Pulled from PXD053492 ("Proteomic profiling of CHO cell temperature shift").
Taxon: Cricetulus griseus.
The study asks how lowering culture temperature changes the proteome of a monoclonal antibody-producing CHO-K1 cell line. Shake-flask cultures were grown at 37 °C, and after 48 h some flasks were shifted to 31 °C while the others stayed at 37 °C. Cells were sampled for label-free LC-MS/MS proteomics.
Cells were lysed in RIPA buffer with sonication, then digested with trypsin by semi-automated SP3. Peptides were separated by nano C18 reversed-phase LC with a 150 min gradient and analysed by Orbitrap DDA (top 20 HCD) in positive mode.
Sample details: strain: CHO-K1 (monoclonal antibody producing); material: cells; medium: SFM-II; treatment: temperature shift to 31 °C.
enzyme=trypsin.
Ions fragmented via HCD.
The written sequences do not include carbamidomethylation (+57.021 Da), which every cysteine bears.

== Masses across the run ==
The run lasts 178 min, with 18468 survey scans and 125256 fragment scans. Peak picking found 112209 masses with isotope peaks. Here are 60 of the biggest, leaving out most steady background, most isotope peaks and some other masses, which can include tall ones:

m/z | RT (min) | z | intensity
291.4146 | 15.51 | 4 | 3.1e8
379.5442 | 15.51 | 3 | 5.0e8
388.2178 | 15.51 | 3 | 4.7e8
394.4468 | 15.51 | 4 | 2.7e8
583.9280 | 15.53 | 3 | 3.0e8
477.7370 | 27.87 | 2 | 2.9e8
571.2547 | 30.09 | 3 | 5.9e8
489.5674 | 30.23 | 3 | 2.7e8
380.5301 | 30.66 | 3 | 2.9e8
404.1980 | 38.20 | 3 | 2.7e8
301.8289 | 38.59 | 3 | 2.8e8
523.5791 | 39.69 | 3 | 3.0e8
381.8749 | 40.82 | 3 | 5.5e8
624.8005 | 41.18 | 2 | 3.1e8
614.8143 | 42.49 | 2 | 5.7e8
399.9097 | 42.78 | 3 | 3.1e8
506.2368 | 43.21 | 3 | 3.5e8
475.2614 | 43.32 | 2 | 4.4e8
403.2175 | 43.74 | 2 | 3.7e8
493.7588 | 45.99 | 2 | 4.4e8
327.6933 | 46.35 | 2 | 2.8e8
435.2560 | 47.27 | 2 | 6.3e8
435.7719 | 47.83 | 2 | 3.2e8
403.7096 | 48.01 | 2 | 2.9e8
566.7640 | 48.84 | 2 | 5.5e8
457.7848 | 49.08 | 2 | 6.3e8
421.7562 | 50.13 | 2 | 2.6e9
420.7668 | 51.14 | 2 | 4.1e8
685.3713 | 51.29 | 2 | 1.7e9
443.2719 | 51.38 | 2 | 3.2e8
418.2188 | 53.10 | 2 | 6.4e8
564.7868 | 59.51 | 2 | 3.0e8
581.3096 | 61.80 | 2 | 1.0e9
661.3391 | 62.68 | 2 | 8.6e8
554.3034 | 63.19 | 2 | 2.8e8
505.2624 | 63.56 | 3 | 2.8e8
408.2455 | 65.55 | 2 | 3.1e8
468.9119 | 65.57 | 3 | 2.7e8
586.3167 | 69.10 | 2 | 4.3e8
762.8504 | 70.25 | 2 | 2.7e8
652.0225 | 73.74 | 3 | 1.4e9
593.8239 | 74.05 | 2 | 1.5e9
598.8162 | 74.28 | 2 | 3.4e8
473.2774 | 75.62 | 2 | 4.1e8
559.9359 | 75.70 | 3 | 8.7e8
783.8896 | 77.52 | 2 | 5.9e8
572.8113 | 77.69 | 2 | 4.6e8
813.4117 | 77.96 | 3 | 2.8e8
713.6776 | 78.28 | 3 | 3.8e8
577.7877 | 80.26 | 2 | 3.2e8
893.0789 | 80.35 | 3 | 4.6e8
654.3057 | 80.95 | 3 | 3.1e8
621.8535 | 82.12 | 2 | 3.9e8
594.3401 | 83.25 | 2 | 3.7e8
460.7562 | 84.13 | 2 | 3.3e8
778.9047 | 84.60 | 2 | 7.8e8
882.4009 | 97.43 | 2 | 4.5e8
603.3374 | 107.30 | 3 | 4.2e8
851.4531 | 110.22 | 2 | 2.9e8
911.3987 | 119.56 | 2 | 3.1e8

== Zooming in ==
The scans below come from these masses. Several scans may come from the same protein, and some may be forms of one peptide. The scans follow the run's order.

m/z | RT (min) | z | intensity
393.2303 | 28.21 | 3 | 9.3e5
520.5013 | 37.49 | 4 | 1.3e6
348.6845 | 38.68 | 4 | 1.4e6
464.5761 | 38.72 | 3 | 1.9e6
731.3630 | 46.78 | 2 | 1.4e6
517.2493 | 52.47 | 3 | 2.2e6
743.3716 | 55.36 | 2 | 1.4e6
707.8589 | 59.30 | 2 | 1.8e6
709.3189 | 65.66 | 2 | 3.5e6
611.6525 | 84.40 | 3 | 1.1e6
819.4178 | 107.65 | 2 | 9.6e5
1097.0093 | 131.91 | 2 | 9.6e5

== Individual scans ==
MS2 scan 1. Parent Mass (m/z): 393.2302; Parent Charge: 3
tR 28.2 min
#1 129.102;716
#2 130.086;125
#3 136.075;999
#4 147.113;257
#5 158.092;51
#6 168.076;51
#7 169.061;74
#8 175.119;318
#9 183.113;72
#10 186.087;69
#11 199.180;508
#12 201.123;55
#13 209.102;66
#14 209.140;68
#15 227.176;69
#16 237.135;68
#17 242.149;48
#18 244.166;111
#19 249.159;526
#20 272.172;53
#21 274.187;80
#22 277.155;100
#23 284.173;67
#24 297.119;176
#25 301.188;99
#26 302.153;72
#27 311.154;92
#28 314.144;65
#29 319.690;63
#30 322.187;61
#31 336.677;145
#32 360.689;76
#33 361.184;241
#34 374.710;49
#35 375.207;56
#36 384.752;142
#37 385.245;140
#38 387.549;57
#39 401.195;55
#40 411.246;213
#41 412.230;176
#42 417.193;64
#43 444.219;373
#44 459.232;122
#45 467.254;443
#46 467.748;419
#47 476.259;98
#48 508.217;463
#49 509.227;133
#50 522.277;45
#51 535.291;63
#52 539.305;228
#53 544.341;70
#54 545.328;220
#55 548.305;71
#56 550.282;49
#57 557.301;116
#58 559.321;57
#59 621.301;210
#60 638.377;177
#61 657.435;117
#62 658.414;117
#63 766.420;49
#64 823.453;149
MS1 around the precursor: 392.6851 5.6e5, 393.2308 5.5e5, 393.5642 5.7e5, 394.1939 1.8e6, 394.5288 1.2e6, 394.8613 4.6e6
Fragment annotation: 175.119 is y1, 274.187 is y2, 411.246 is y3, 539.305 is y4, 638.377 is y5, 319.690 is y5^2+, 823.453 is y7, 412.230 is y7^2+, 476.259 is y8^2+, 227.176 is b2, 158.092 is y1-17, 522.277 is y4-17, 375.207 is y6-17^2+, 467.748 is y8-17^2+, 199.180 is a2, 314.144 is QGQ internal
Leading candidate: LIQGQVQHVR (prob. 0.99)
From: 3'-5' exoribonuclease HELZ2 (Helz2, A0A9J7G412)

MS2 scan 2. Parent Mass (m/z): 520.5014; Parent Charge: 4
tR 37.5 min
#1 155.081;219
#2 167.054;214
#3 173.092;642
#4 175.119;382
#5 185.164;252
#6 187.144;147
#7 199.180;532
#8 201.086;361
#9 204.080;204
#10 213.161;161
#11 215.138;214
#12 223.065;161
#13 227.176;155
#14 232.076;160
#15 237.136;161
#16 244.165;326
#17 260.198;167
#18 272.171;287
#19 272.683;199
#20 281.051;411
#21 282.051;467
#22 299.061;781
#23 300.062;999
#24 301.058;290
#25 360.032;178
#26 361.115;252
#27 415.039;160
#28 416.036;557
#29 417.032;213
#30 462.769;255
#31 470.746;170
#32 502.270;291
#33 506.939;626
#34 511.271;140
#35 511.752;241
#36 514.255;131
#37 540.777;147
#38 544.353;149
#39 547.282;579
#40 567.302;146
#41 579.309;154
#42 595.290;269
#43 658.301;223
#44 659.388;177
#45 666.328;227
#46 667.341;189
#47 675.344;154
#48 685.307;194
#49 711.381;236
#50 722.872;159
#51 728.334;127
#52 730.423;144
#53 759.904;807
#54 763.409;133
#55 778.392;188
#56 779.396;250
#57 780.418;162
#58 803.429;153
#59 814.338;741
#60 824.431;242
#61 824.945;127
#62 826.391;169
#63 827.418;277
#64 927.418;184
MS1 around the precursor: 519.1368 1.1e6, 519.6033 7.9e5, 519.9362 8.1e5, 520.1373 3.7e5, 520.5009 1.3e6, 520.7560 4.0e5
Fragment annotation: 175.119 is y1, 544.353 is y5, 272.683 is y5^2+, 659.388 is y6, 730.423 is y7, 462.769 is y9^2+, 711.381 is y13^2+, 759.904 is y14^2+, 506.939 is y14^3+, 824.431 is y15^2+, 201.086 is b2, 361.115 is b3, 173.092 is a2
Leading candidate: AECAEPPRDEPPADGALKR (prob. 0.99)
From: Serine/threonine-protein phosphatase (LOC100761879, A0A9J7K1J8)

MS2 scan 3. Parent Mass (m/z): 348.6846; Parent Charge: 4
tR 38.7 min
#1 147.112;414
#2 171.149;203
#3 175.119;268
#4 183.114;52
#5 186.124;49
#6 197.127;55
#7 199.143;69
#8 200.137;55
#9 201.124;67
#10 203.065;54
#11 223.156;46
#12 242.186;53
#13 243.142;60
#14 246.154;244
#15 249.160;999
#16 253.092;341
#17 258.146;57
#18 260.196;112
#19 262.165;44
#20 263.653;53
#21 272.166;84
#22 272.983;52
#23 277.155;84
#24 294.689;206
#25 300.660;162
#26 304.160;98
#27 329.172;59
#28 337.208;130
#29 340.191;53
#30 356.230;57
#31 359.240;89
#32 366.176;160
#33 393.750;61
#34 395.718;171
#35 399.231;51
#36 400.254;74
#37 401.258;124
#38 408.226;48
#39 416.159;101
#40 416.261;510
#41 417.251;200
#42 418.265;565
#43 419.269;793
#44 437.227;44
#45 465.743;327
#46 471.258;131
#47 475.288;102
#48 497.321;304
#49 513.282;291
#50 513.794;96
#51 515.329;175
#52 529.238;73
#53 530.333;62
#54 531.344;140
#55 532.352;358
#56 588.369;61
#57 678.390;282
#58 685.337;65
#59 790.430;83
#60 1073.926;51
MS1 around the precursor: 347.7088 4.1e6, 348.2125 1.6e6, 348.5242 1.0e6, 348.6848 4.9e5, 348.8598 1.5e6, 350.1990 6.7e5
Fragment annotation: 147.112 is y1, 475.288 is y4, 588.369 is y5, 294.689 is y5^2+, 790.430 is y7, 395.718 is y7^2+, 243.142 is b3, 356.230 is b4, 471.258 is b5, 258.146 is y2-18
Leading candidate: GGKLDMSDLKAEK (prob. 0.90)
From: Acyl-CoA desaturase-like protein (H671_3g8866, A0A061IE97)

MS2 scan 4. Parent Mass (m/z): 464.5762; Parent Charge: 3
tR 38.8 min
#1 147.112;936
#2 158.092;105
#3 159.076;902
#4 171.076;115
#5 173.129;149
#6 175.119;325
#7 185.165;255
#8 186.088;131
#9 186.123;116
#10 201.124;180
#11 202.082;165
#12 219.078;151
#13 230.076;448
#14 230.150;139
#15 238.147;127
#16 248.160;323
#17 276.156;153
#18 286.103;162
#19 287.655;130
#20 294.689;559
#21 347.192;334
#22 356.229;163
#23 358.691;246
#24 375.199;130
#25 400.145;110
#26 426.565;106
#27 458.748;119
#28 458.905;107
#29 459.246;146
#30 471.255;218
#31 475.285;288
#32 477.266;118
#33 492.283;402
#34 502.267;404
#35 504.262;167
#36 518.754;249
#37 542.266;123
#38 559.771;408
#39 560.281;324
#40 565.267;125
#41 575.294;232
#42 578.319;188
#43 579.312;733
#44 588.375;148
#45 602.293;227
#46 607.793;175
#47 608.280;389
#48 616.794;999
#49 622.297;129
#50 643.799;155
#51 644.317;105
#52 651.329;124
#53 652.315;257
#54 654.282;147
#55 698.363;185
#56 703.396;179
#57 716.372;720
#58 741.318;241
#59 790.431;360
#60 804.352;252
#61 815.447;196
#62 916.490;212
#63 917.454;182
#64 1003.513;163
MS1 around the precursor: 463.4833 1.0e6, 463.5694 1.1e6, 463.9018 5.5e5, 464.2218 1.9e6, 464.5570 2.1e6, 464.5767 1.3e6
Same neutral mass as scan 3, at another charge and at about the same time. Recurring here: that scan's b4, b5, y1, y4, y5, y5^2+ and y7.
Fragment annotation: 147.112 is y1, 276.156 is y2, 347.192 is y3, 475.285 is y4, 238.147 is y4^2+, 588.375 is y5, 294.689 is y5^2+, 703.396 is y6, 790.431 is y7, 518.754 is y9^2+, 575.294 is y10^2+, 426.565 is y11^3+, 356.229 is b4, 471.255 is b5, 602.293 is b6, 804.352 is b8, 458.905 is precursor-17^3+
Leading candidate: GGKLDMSDLKAEK (prob. 0.99)
From: Acyl-CoA desaturase-like protein (H671_3g8866, A0A061IE97)
Probably co-isolated: SANDSTVHSPFTK (3+, m/z 464.22): 159.076 is b2, 248.160 is y2, 492.283 is y4, 579.312 is y5, 716.372 is y6, 916.490 is y8, 1003.513 is y9

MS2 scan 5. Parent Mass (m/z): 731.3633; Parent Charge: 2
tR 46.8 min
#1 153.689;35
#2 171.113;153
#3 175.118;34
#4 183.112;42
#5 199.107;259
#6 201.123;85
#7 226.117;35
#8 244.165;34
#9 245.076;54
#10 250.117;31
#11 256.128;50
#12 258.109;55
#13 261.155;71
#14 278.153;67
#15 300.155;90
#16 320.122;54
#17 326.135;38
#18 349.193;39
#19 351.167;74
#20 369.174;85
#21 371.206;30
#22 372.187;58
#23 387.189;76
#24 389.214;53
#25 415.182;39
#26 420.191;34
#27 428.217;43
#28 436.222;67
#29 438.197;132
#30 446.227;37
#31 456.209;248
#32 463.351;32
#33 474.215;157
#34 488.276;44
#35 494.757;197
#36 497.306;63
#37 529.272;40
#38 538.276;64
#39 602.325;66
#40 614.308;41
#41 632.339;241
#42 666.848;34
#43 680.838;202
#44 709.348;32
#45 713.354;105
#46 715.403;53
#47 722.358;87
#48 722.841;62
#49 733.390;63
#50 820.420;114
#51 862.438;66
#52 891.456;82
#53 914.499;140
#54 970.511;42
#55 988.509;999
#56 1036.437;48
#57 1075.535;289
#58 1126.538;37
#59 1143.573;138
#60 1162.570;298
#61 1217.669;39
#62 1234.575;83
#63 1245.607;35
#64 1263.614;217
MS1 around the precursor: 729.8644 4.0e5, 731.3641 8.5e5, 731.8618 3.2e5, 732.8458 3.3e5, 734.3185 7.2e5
Fragment annotation: 278.153 is y2, 349.193 is y3, 436.222 is y4, 632.339 is y6, 733.390 is y7, 820.420 is y8, 891.456 is y9, 446.227 is y9^2+, 988.509 is y10, 494.757 is y10^2+, 1075.535 is y11, 538.276 is y11^2+, 1162.570 is y12, 1263.614 is y13, 680.838 is y14^2+, 199.107 is b2, 300.155 is b3, 387.189 is b4, 474.215 is b5, 970.511 is y10-18, 529.272 is y11-18^2+, 1245.607 is y13-18, 369.174 is b4-18, 456.209 is b5-18, 171.113 is a2, 722.358 is precursor-18^2+, 722.841 is precursor-17^2+, 256.128 is SPA internal
Leading candidate: TPTSSPASTPVSAMK (prob. 0.99)
From: Ribosomal RNA processing protein 1 homolog B isoform X2 (Rrp1b, A0A8C2LUX2)

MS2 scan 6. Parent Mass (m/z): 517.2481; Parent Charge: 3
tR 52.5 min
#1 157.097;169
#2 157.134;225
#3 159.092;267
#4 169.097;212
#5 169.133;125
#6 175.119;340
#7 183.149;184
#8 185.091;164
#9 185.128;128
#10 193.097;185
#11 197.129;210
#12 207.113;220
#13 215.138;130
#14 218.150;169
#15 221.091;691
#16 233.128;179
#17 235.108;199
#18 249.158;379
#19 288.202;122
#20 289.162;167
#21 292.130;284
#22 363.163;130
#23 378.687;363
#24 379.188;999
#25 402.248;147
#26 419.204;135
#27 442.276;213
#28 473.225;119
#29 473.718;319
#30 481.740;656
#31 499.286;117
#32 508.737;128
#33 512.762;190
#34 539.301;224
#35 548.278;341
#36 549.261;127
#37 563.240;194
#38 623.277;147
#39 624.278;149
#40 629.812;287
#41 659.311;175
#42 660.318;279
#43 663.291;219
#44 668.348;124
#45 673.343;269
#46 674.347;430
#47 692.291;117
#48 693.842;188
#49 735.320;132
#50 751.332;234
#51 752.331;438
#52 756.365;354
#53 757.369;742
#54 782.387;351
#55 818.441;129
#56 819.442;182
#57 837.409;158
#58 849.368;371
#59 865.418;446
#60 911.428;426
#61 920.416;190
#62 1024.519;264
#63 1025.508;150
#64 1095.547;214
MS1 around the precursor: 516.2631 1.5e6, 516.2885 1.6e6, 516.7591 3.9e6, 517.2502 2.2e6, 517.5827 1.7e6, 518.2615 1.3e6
Fragment annotation: 175.119 is y1, 289.162 is y2, 402.248 is y3, 539.301 is y4, 668.348 is y5, 782.387 is y6, 911.428 is y7, 1024.519 is y8, 512.762 is y8^2+, 1095.547 is y9, 548.278 is y9^2+, 629.812 is y10^2+, 693.842 is y12^2+, 221.091 is b2, 292.130 is b3, 193.097 is a2, 363.163 is GAYA internal
Leading candidate: YGAYALENEHLNR (prob. 0.99)
From: NADP-retinol dehydrogenase (H671_5g13949, A0A061I382)

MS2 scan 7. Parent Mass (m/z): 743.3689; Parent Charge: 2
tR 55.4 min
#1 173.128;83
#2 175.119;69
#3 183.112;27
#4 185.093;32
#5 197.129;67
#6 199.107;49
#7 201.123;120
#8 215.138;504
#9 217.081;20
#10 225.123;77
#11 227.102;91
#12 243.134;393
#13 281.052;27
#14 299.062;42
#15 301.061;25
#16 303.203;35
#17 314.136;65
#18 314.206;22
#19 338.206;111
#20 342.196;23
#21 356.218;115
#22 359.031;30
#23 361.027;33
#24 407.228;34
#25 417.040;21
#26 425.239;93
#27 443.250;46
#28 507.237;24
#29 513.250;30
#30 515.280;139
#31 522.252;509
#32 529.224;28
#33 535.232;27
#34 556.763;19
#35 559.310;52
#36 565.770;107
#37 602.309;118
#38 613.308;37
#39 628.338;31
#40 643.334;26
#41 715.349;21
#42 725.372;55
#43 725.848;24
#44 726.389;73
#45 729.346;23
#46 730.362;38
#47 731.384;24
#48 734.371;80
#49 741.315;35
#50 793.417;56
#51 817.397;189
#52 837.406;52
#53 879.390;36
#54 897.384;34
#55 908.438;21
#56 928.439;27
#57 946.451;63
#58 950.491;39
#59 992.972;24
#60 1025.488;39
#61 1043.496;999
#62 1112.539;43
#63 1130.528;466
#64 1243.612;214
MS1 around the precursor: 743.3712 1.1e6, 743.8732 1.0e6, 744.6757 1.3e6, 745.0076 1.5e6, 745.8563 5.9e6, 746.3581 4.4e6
Fragment annotation: 303.203 is y3, 515.280 is y5, 602.309 is y6, 730.362 is y7, 817.397 is y8, 946.451 is y9, 1043.496 is y10, 522.252 is y10^2+, 1130.528 is y11, 565.770 is y11^2+, 1243.612 is y12, 243.134 is b2, 356.218 is b3, 443.250 is b4, 928.439 is y9-18, 1025.488 is y10-18, 513.250 is y10-18^2+, 1112.539 is y11-18, 556.763 is y11-18^2+, 613.308 is y12-18^2+, 225.123 is b2-18, 338.206 is b3-18, 425.239 is b4-18, 215.138 is a2, 734.371 is precursor-18^2+, 173.128 is LS-28 internal, 183.112 is LS-18 internal, 185.093 is SP internal, 199.107 is PE-28 internal, 201.123 is LS internal, 217.081 is ES internal, 227.102 is PE internal, 314.136 is SPE internal, 314.206 is ILS internal, 529.224 is PESQS internal
Leading candidate: EILSPESQSPDGVK (prob. 0.99)
From: Ribosomal RNA processing protein 1 homolog B isoform X2 (Rrp1b, A0A8C2LUX2)

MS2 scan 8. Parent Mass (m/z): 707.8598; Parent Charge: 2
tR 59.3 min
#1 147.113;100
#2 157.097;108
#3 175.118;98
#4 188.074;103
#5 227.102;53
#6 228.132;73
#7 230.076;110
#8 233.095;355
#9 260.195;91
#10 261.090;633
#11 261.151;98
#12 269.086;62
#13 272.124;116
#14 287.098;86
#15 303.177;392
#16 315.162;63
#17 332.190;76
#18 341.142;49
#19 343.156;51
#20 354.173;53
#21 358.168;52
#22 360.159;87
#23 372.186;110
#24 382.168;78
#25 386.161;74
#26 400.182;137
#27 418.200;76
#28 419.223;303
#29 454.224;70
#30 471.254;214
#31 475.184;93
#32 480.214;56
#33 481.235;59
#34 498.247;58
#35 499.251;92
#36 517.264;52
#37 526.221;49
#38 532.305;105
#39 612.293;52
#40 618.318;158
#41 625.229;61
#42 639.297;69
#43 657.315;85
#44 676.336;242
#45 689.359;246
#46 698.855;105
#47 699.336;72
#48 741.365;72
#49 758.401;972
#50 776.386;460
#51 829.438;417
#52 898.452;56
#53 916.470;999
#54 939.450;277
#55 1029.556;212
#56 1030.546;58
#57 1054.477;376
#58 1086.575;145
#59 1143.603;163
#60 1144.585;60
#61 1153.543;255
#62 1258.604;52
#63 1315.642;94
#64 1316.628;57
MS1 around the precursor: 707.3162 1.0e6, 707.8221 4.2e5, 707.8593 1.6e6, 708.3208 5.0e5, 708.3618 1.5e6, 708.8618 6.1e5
Fragment annotation: 147.113 is y1, 261.151 is y2, 332.190 is y3, 419.223 is y4, 532.305 is y5, 758.401 is y7, 829.438 is y8, 916.470 is y9, 1029.556 is y10, 1086.575 is y11, 1143.603 is y12, 1258.604 is y13, 1315.642 is y14, 157.097 is b2, 272.124 is b3, 386.161 is b5, 499.251 is b6, 657.315 is b8, 315.162 is y3-17, 741.365 is y7-17, 898.452 is y9-18, 481.235 is b6-18, 358.168 is a5, 471.254 is a6, 698.855 is precursor-18^2+, 699.336 is precursor-17^2+, 227.102 is PE internal, 228.132 is GGL internal, 230.076 is GDG internal, 287.098 is GDGG internal, 612.293 is PEISAN internal
Leading candidate: VGDGGLSAPEISANK (prob. 0.99)
From: Ribosomal RNA processing protein 1 homolog B isoform X2 (Rrp1b, A0A8C2LUX2)

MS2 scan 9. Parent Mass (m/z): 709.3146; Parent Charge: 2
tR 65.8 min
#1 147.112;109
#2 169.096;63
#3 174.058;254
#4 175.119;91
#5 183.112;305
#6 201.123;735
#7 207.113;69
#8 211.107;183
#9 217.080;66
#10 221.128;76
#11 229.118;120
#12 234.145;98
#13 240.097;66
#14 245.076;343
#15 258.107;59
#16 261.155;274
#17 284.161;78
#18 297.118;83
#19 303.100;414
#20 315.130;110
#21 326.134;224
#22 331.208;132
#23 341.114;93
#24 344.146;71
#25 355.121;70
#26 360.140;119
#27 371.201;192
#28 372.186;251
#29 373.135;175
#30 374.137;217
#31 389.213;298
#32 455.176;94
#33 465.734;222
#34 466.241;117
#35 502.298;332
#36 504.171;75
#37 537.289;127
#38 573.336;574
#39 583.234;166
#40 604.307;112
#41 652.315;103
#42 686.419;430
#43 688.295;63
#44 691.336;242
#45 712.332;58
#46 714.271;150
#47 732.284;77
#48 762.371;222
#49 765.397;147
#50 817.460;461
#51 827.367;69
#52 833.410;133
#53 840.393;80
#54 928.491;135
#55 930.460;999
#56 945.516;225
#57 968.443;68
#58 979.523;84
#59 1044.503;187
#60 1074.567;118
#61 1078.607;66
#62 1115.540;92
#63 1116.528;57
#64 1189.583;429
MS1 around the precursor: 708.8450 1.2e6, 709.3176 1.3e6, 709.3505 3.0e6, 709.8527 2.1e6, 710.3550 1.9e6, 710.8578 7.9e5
Fragment annotation: 175.119 is y1, 331.208 is y3, 604.307 is y6, 691.336 is y7, 762.371 is y8, 833.410 is y9, 930.460 is y10, 465.734 is y10^2+, 1044.503 is y11, 1115.540 is y12, 174.058 is b1, 303.100 is b2, 374.137 is b3, 297.118 is EAN-18 internal, 315.130 is EAN internal
Leading candidate: (+42.01)-MEANPAASGTDGVR (prob. 0.90)
From: RIKEN cDNA 1810037I17 gene (C1H4orf3, G3I8Y1)
Probably co-isolated: EVDEQMLAIQNK (2+, m/z 709.35): 147.112 is y1, 229.118 is b2, 261.155 is y2, 344.146 is b3, 389.213 is y3, 502.298 is y4, 573.336 is y5, 686.419 is y6, 732.284 is b6, 817.460 is y7, 945.516 is y8, 1189.583 is y10

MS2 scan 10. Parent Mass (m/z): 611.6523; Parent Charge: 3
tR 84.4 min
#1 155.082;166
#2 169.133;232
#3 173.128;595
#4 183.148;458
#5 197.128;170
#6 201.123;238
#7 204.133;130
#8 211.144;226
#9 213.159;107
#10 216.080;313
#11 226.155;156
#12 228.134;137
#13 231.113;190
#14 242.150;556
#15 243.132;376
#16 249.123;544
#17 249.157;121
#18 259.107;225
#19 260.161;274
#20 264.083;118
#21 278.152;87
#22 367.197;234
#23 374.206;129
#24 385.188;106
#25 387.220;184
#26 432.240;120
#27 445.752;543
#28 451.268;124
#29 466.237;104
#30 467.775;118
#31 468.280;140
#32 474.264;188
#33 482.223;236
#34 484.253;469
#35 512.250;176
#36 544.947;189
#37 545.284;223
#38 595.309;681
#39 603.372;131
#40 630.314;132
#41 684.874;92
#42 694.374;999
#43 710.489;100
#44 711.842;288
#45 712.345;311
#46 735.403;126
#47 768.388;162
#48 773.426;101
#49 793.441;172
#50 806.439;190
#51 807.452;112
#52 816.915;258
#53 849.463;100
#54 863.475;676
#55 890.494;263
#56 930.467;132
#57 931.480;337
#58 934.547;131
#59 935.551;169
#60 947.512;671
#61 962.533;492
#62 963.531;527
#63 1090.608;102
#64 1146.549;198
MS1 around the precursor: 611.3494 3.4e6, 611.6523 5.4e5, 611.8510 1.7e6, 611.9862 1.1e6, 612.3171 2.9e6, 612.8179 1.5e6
Fragment annotation: 278.152 is y2, 773.426 is y6, 387.220 is y6^2+, 1146.549 is y9, 630.314 is y10^2+, 711.842 is y11^2+, 768.388 is y12^2+, 816.915 is y13^2+, 544.947 is y13^3+, 201.123 is b2, 173.128 is a2, 545.284 is y13^3+ M+1, 712.345 is y11^2+ M+1
Leading candidate: TVPLYLEEDIRPEMK (prob. 0.90)
From: Acyl-CoA desaturase-like protein (H671_3g8866, A0A061IE97)
Probably co-isolated: EFGPVVIDYGK (2+, m/z 612.32): 204.133 is y2, 367.197 is y3, 482.223 is y4, 595.309 is y5, 694.374 is y6, 793.441 is y7, 890.494 is y8, 947.512 is y9

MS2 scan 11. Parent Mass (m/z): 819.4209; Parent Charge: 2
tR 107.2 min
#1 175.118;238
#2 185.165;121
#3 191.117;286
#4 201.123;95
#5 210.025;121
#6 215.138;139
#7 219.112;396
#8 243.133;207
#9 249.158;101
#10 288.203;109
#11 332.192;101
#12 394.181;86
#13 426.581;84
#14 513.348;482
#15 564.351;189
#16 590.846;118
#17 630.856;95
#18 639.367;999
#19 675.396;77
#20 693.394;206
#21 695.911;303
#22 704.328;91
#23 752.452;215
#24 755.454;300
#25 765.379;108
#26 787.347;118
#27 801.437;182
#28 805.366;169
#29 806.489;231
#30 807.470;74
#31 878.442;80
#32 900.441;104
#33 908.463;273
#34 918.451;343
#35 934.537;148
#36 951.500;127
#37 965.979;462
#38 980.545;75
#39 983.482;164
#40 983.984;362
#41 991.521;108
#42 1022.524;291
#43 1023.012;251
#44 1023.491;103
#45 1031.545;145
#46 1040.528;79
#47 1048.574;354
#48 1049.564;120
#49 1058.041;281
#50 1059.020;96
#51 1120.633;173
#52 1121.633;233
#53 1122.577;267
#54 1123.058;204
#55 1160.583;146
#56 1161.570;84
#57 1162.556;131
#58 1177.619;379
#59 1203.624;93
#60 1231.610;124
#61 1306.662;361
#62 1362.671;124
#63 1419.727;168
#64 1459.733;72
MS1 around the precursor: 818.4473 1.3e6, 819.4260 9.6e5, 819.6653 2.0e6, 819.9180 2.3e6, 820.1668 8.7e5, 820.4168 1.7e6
Fragment annotation: 175.118 is y1, 288.203 is y2, 564.351 is y4, 693.394 is y5, 806.489 is y6, 934.537 is y7, 1048.574 is y8, 1177.619 is y9, 1306.662 is y10, 1419.727 is y11, 219.112 is b2, 332.192 is b3, 704.328 is b6, 1031.545 is y8-17, 1160.583 is y9-17, 191.117 is a2
Leading candidate: AFLEENQLEYIIR (prob. 0.90)
From: Serine/threonine-protein phosphatase (LOC100761879, A0A9J7K1J8)

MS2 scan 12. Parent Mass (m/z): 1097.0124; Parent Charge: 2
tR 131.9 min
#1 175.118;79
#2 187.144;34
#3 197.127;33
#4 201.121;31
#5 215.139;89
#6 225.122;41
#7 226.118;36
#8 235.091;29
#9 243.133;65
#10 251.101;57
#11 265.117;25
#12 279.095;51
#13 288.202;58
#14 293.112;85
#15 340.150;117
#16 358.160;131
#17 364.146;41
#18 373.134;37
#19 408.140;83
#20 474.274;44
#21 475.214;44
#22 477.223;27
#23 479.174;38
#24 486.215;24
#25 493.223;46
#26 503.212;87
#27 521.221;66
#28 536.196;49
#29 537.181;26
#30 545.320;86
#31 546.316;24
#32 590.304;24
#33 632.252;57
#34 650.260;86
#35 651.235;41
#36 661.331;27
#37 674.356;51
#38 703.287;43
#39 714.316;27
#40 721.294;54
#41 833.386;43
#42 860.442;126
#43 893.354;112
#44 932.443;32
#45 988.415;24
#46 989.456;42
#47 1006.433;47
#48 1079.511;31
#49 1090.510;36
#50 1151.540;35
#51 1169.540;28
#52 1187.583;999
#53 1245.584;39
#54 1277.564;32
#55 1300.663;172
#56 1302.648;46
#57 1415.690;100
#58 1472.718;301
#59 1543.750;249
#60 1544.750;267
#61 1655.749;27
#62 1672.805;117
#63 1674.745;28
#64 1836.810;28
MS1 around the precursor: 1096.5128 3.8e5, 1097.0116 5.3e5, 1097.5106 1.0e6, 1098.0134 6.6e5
Fragment annotation: 175.118 is y1, 288.202 is y2, 474.274 is y3, 545.320 is y4, 674.356 is y5, 860.442 is y6, 1090.510 is y8, 1187.583 is y9, 1300.663 is y10, 1415.690 is y11, 1472.718 is y12, 1543.750 is y13, 1672.805 is y14, 243.133 is b2, 358.160 is b3, 521.221 is b4, 650.260 is b5, 721.294 is b6, 893.354 is b8, 1006.433 is b9, 1655.749 is y14-17, 225.122 is b2-18, 340.150 is b3-18, 503.212 is b4-18, 632.252 is b5-18, 703.287 is b6-18, 988.415 is b9-18, 215.139 is a2, 251.101 is DY-28 internal, 265.117 is YE-28 internal, 279.095 is DY internal, 293.112 is YE internal, 373.134 is EAGD internal, 408.140 is DYE internal, 479.174 is DYEA internal, 1544.750 is y13 M+1
Leading candidate: ELDYEAGDIPTEWEAWIR (prob. 0.99)
From: Mimitin, mitochondrial (Ndufaf2, G3GV17)

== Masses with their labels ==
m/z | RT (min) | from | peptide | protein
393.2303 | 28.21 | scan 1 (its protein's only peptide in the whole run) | LIQGQVQHVR | Helz2 (rests on one peptide)
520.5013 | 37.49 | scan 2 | AECAEPPRDEPPADGALKR | Serine/threonine-protein phosphatase (A0A9J7K1J8)
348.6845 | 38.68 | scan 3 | GGKLDMSDLKAEK | Acyl-CoA desaturase-like protein (A0A061IE97)
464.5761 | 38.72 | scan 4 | GGKLDMSDLKAEK | Acyl-CoA desaturase-like protein (A0A061IE97)
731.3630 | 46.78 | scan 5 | TPTSSPASTPVSAMK | Rrp1b
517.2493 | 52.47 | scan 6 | YGAYALENEHLNR | NADP-retinol dehydrogenase (A0A061I382)
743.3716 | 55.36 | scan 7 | EILSPESQSPDGVK | Rrp1b
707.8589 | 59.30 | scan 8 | VGDGGLSAPEISANK | Rrp1b
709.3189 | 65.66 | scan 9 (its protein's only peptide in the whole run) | (+42.01)-MEANPAASGTDGVR | C1H4orf3 (rests on one peptide)
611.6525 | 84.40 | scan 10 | TVPLYLEEDIRPEMK | Acyl-CoA desaturase-like protein (A0A061IE97)
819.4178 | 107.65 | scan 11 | AFLEENQLEYIIR | Serine/threonine-protein phosphatase (A0A9J7K1J8)
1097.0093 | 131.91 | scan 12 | ELDYEAGDIPTEWEAWIR | Ndufaf2

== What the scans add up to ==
- Scans 2 and 11: 2 peptides of Serine/threonine-protein phosphatase (LOC100761879, A0A9J7K1J8). These scans cover residues 9-27 and 413-425 of its 499 residues.
- Scans 3, 4 and 10: 2 peptides of Acyl-CoA desaturase-like protein (H671_3g8866, A0A061IE97). These scans cover residues 37-51 and 197-209 of its 359 residues.
- Scans 5, 7 and 8: 3 peptides of Ribosomal RNA processing protein 1 homolog B isoform X2 (Rrp1b, A0A8C2LUX2). These scans cover residues 152-165, 239-253 and 715-729 of its 745 residues.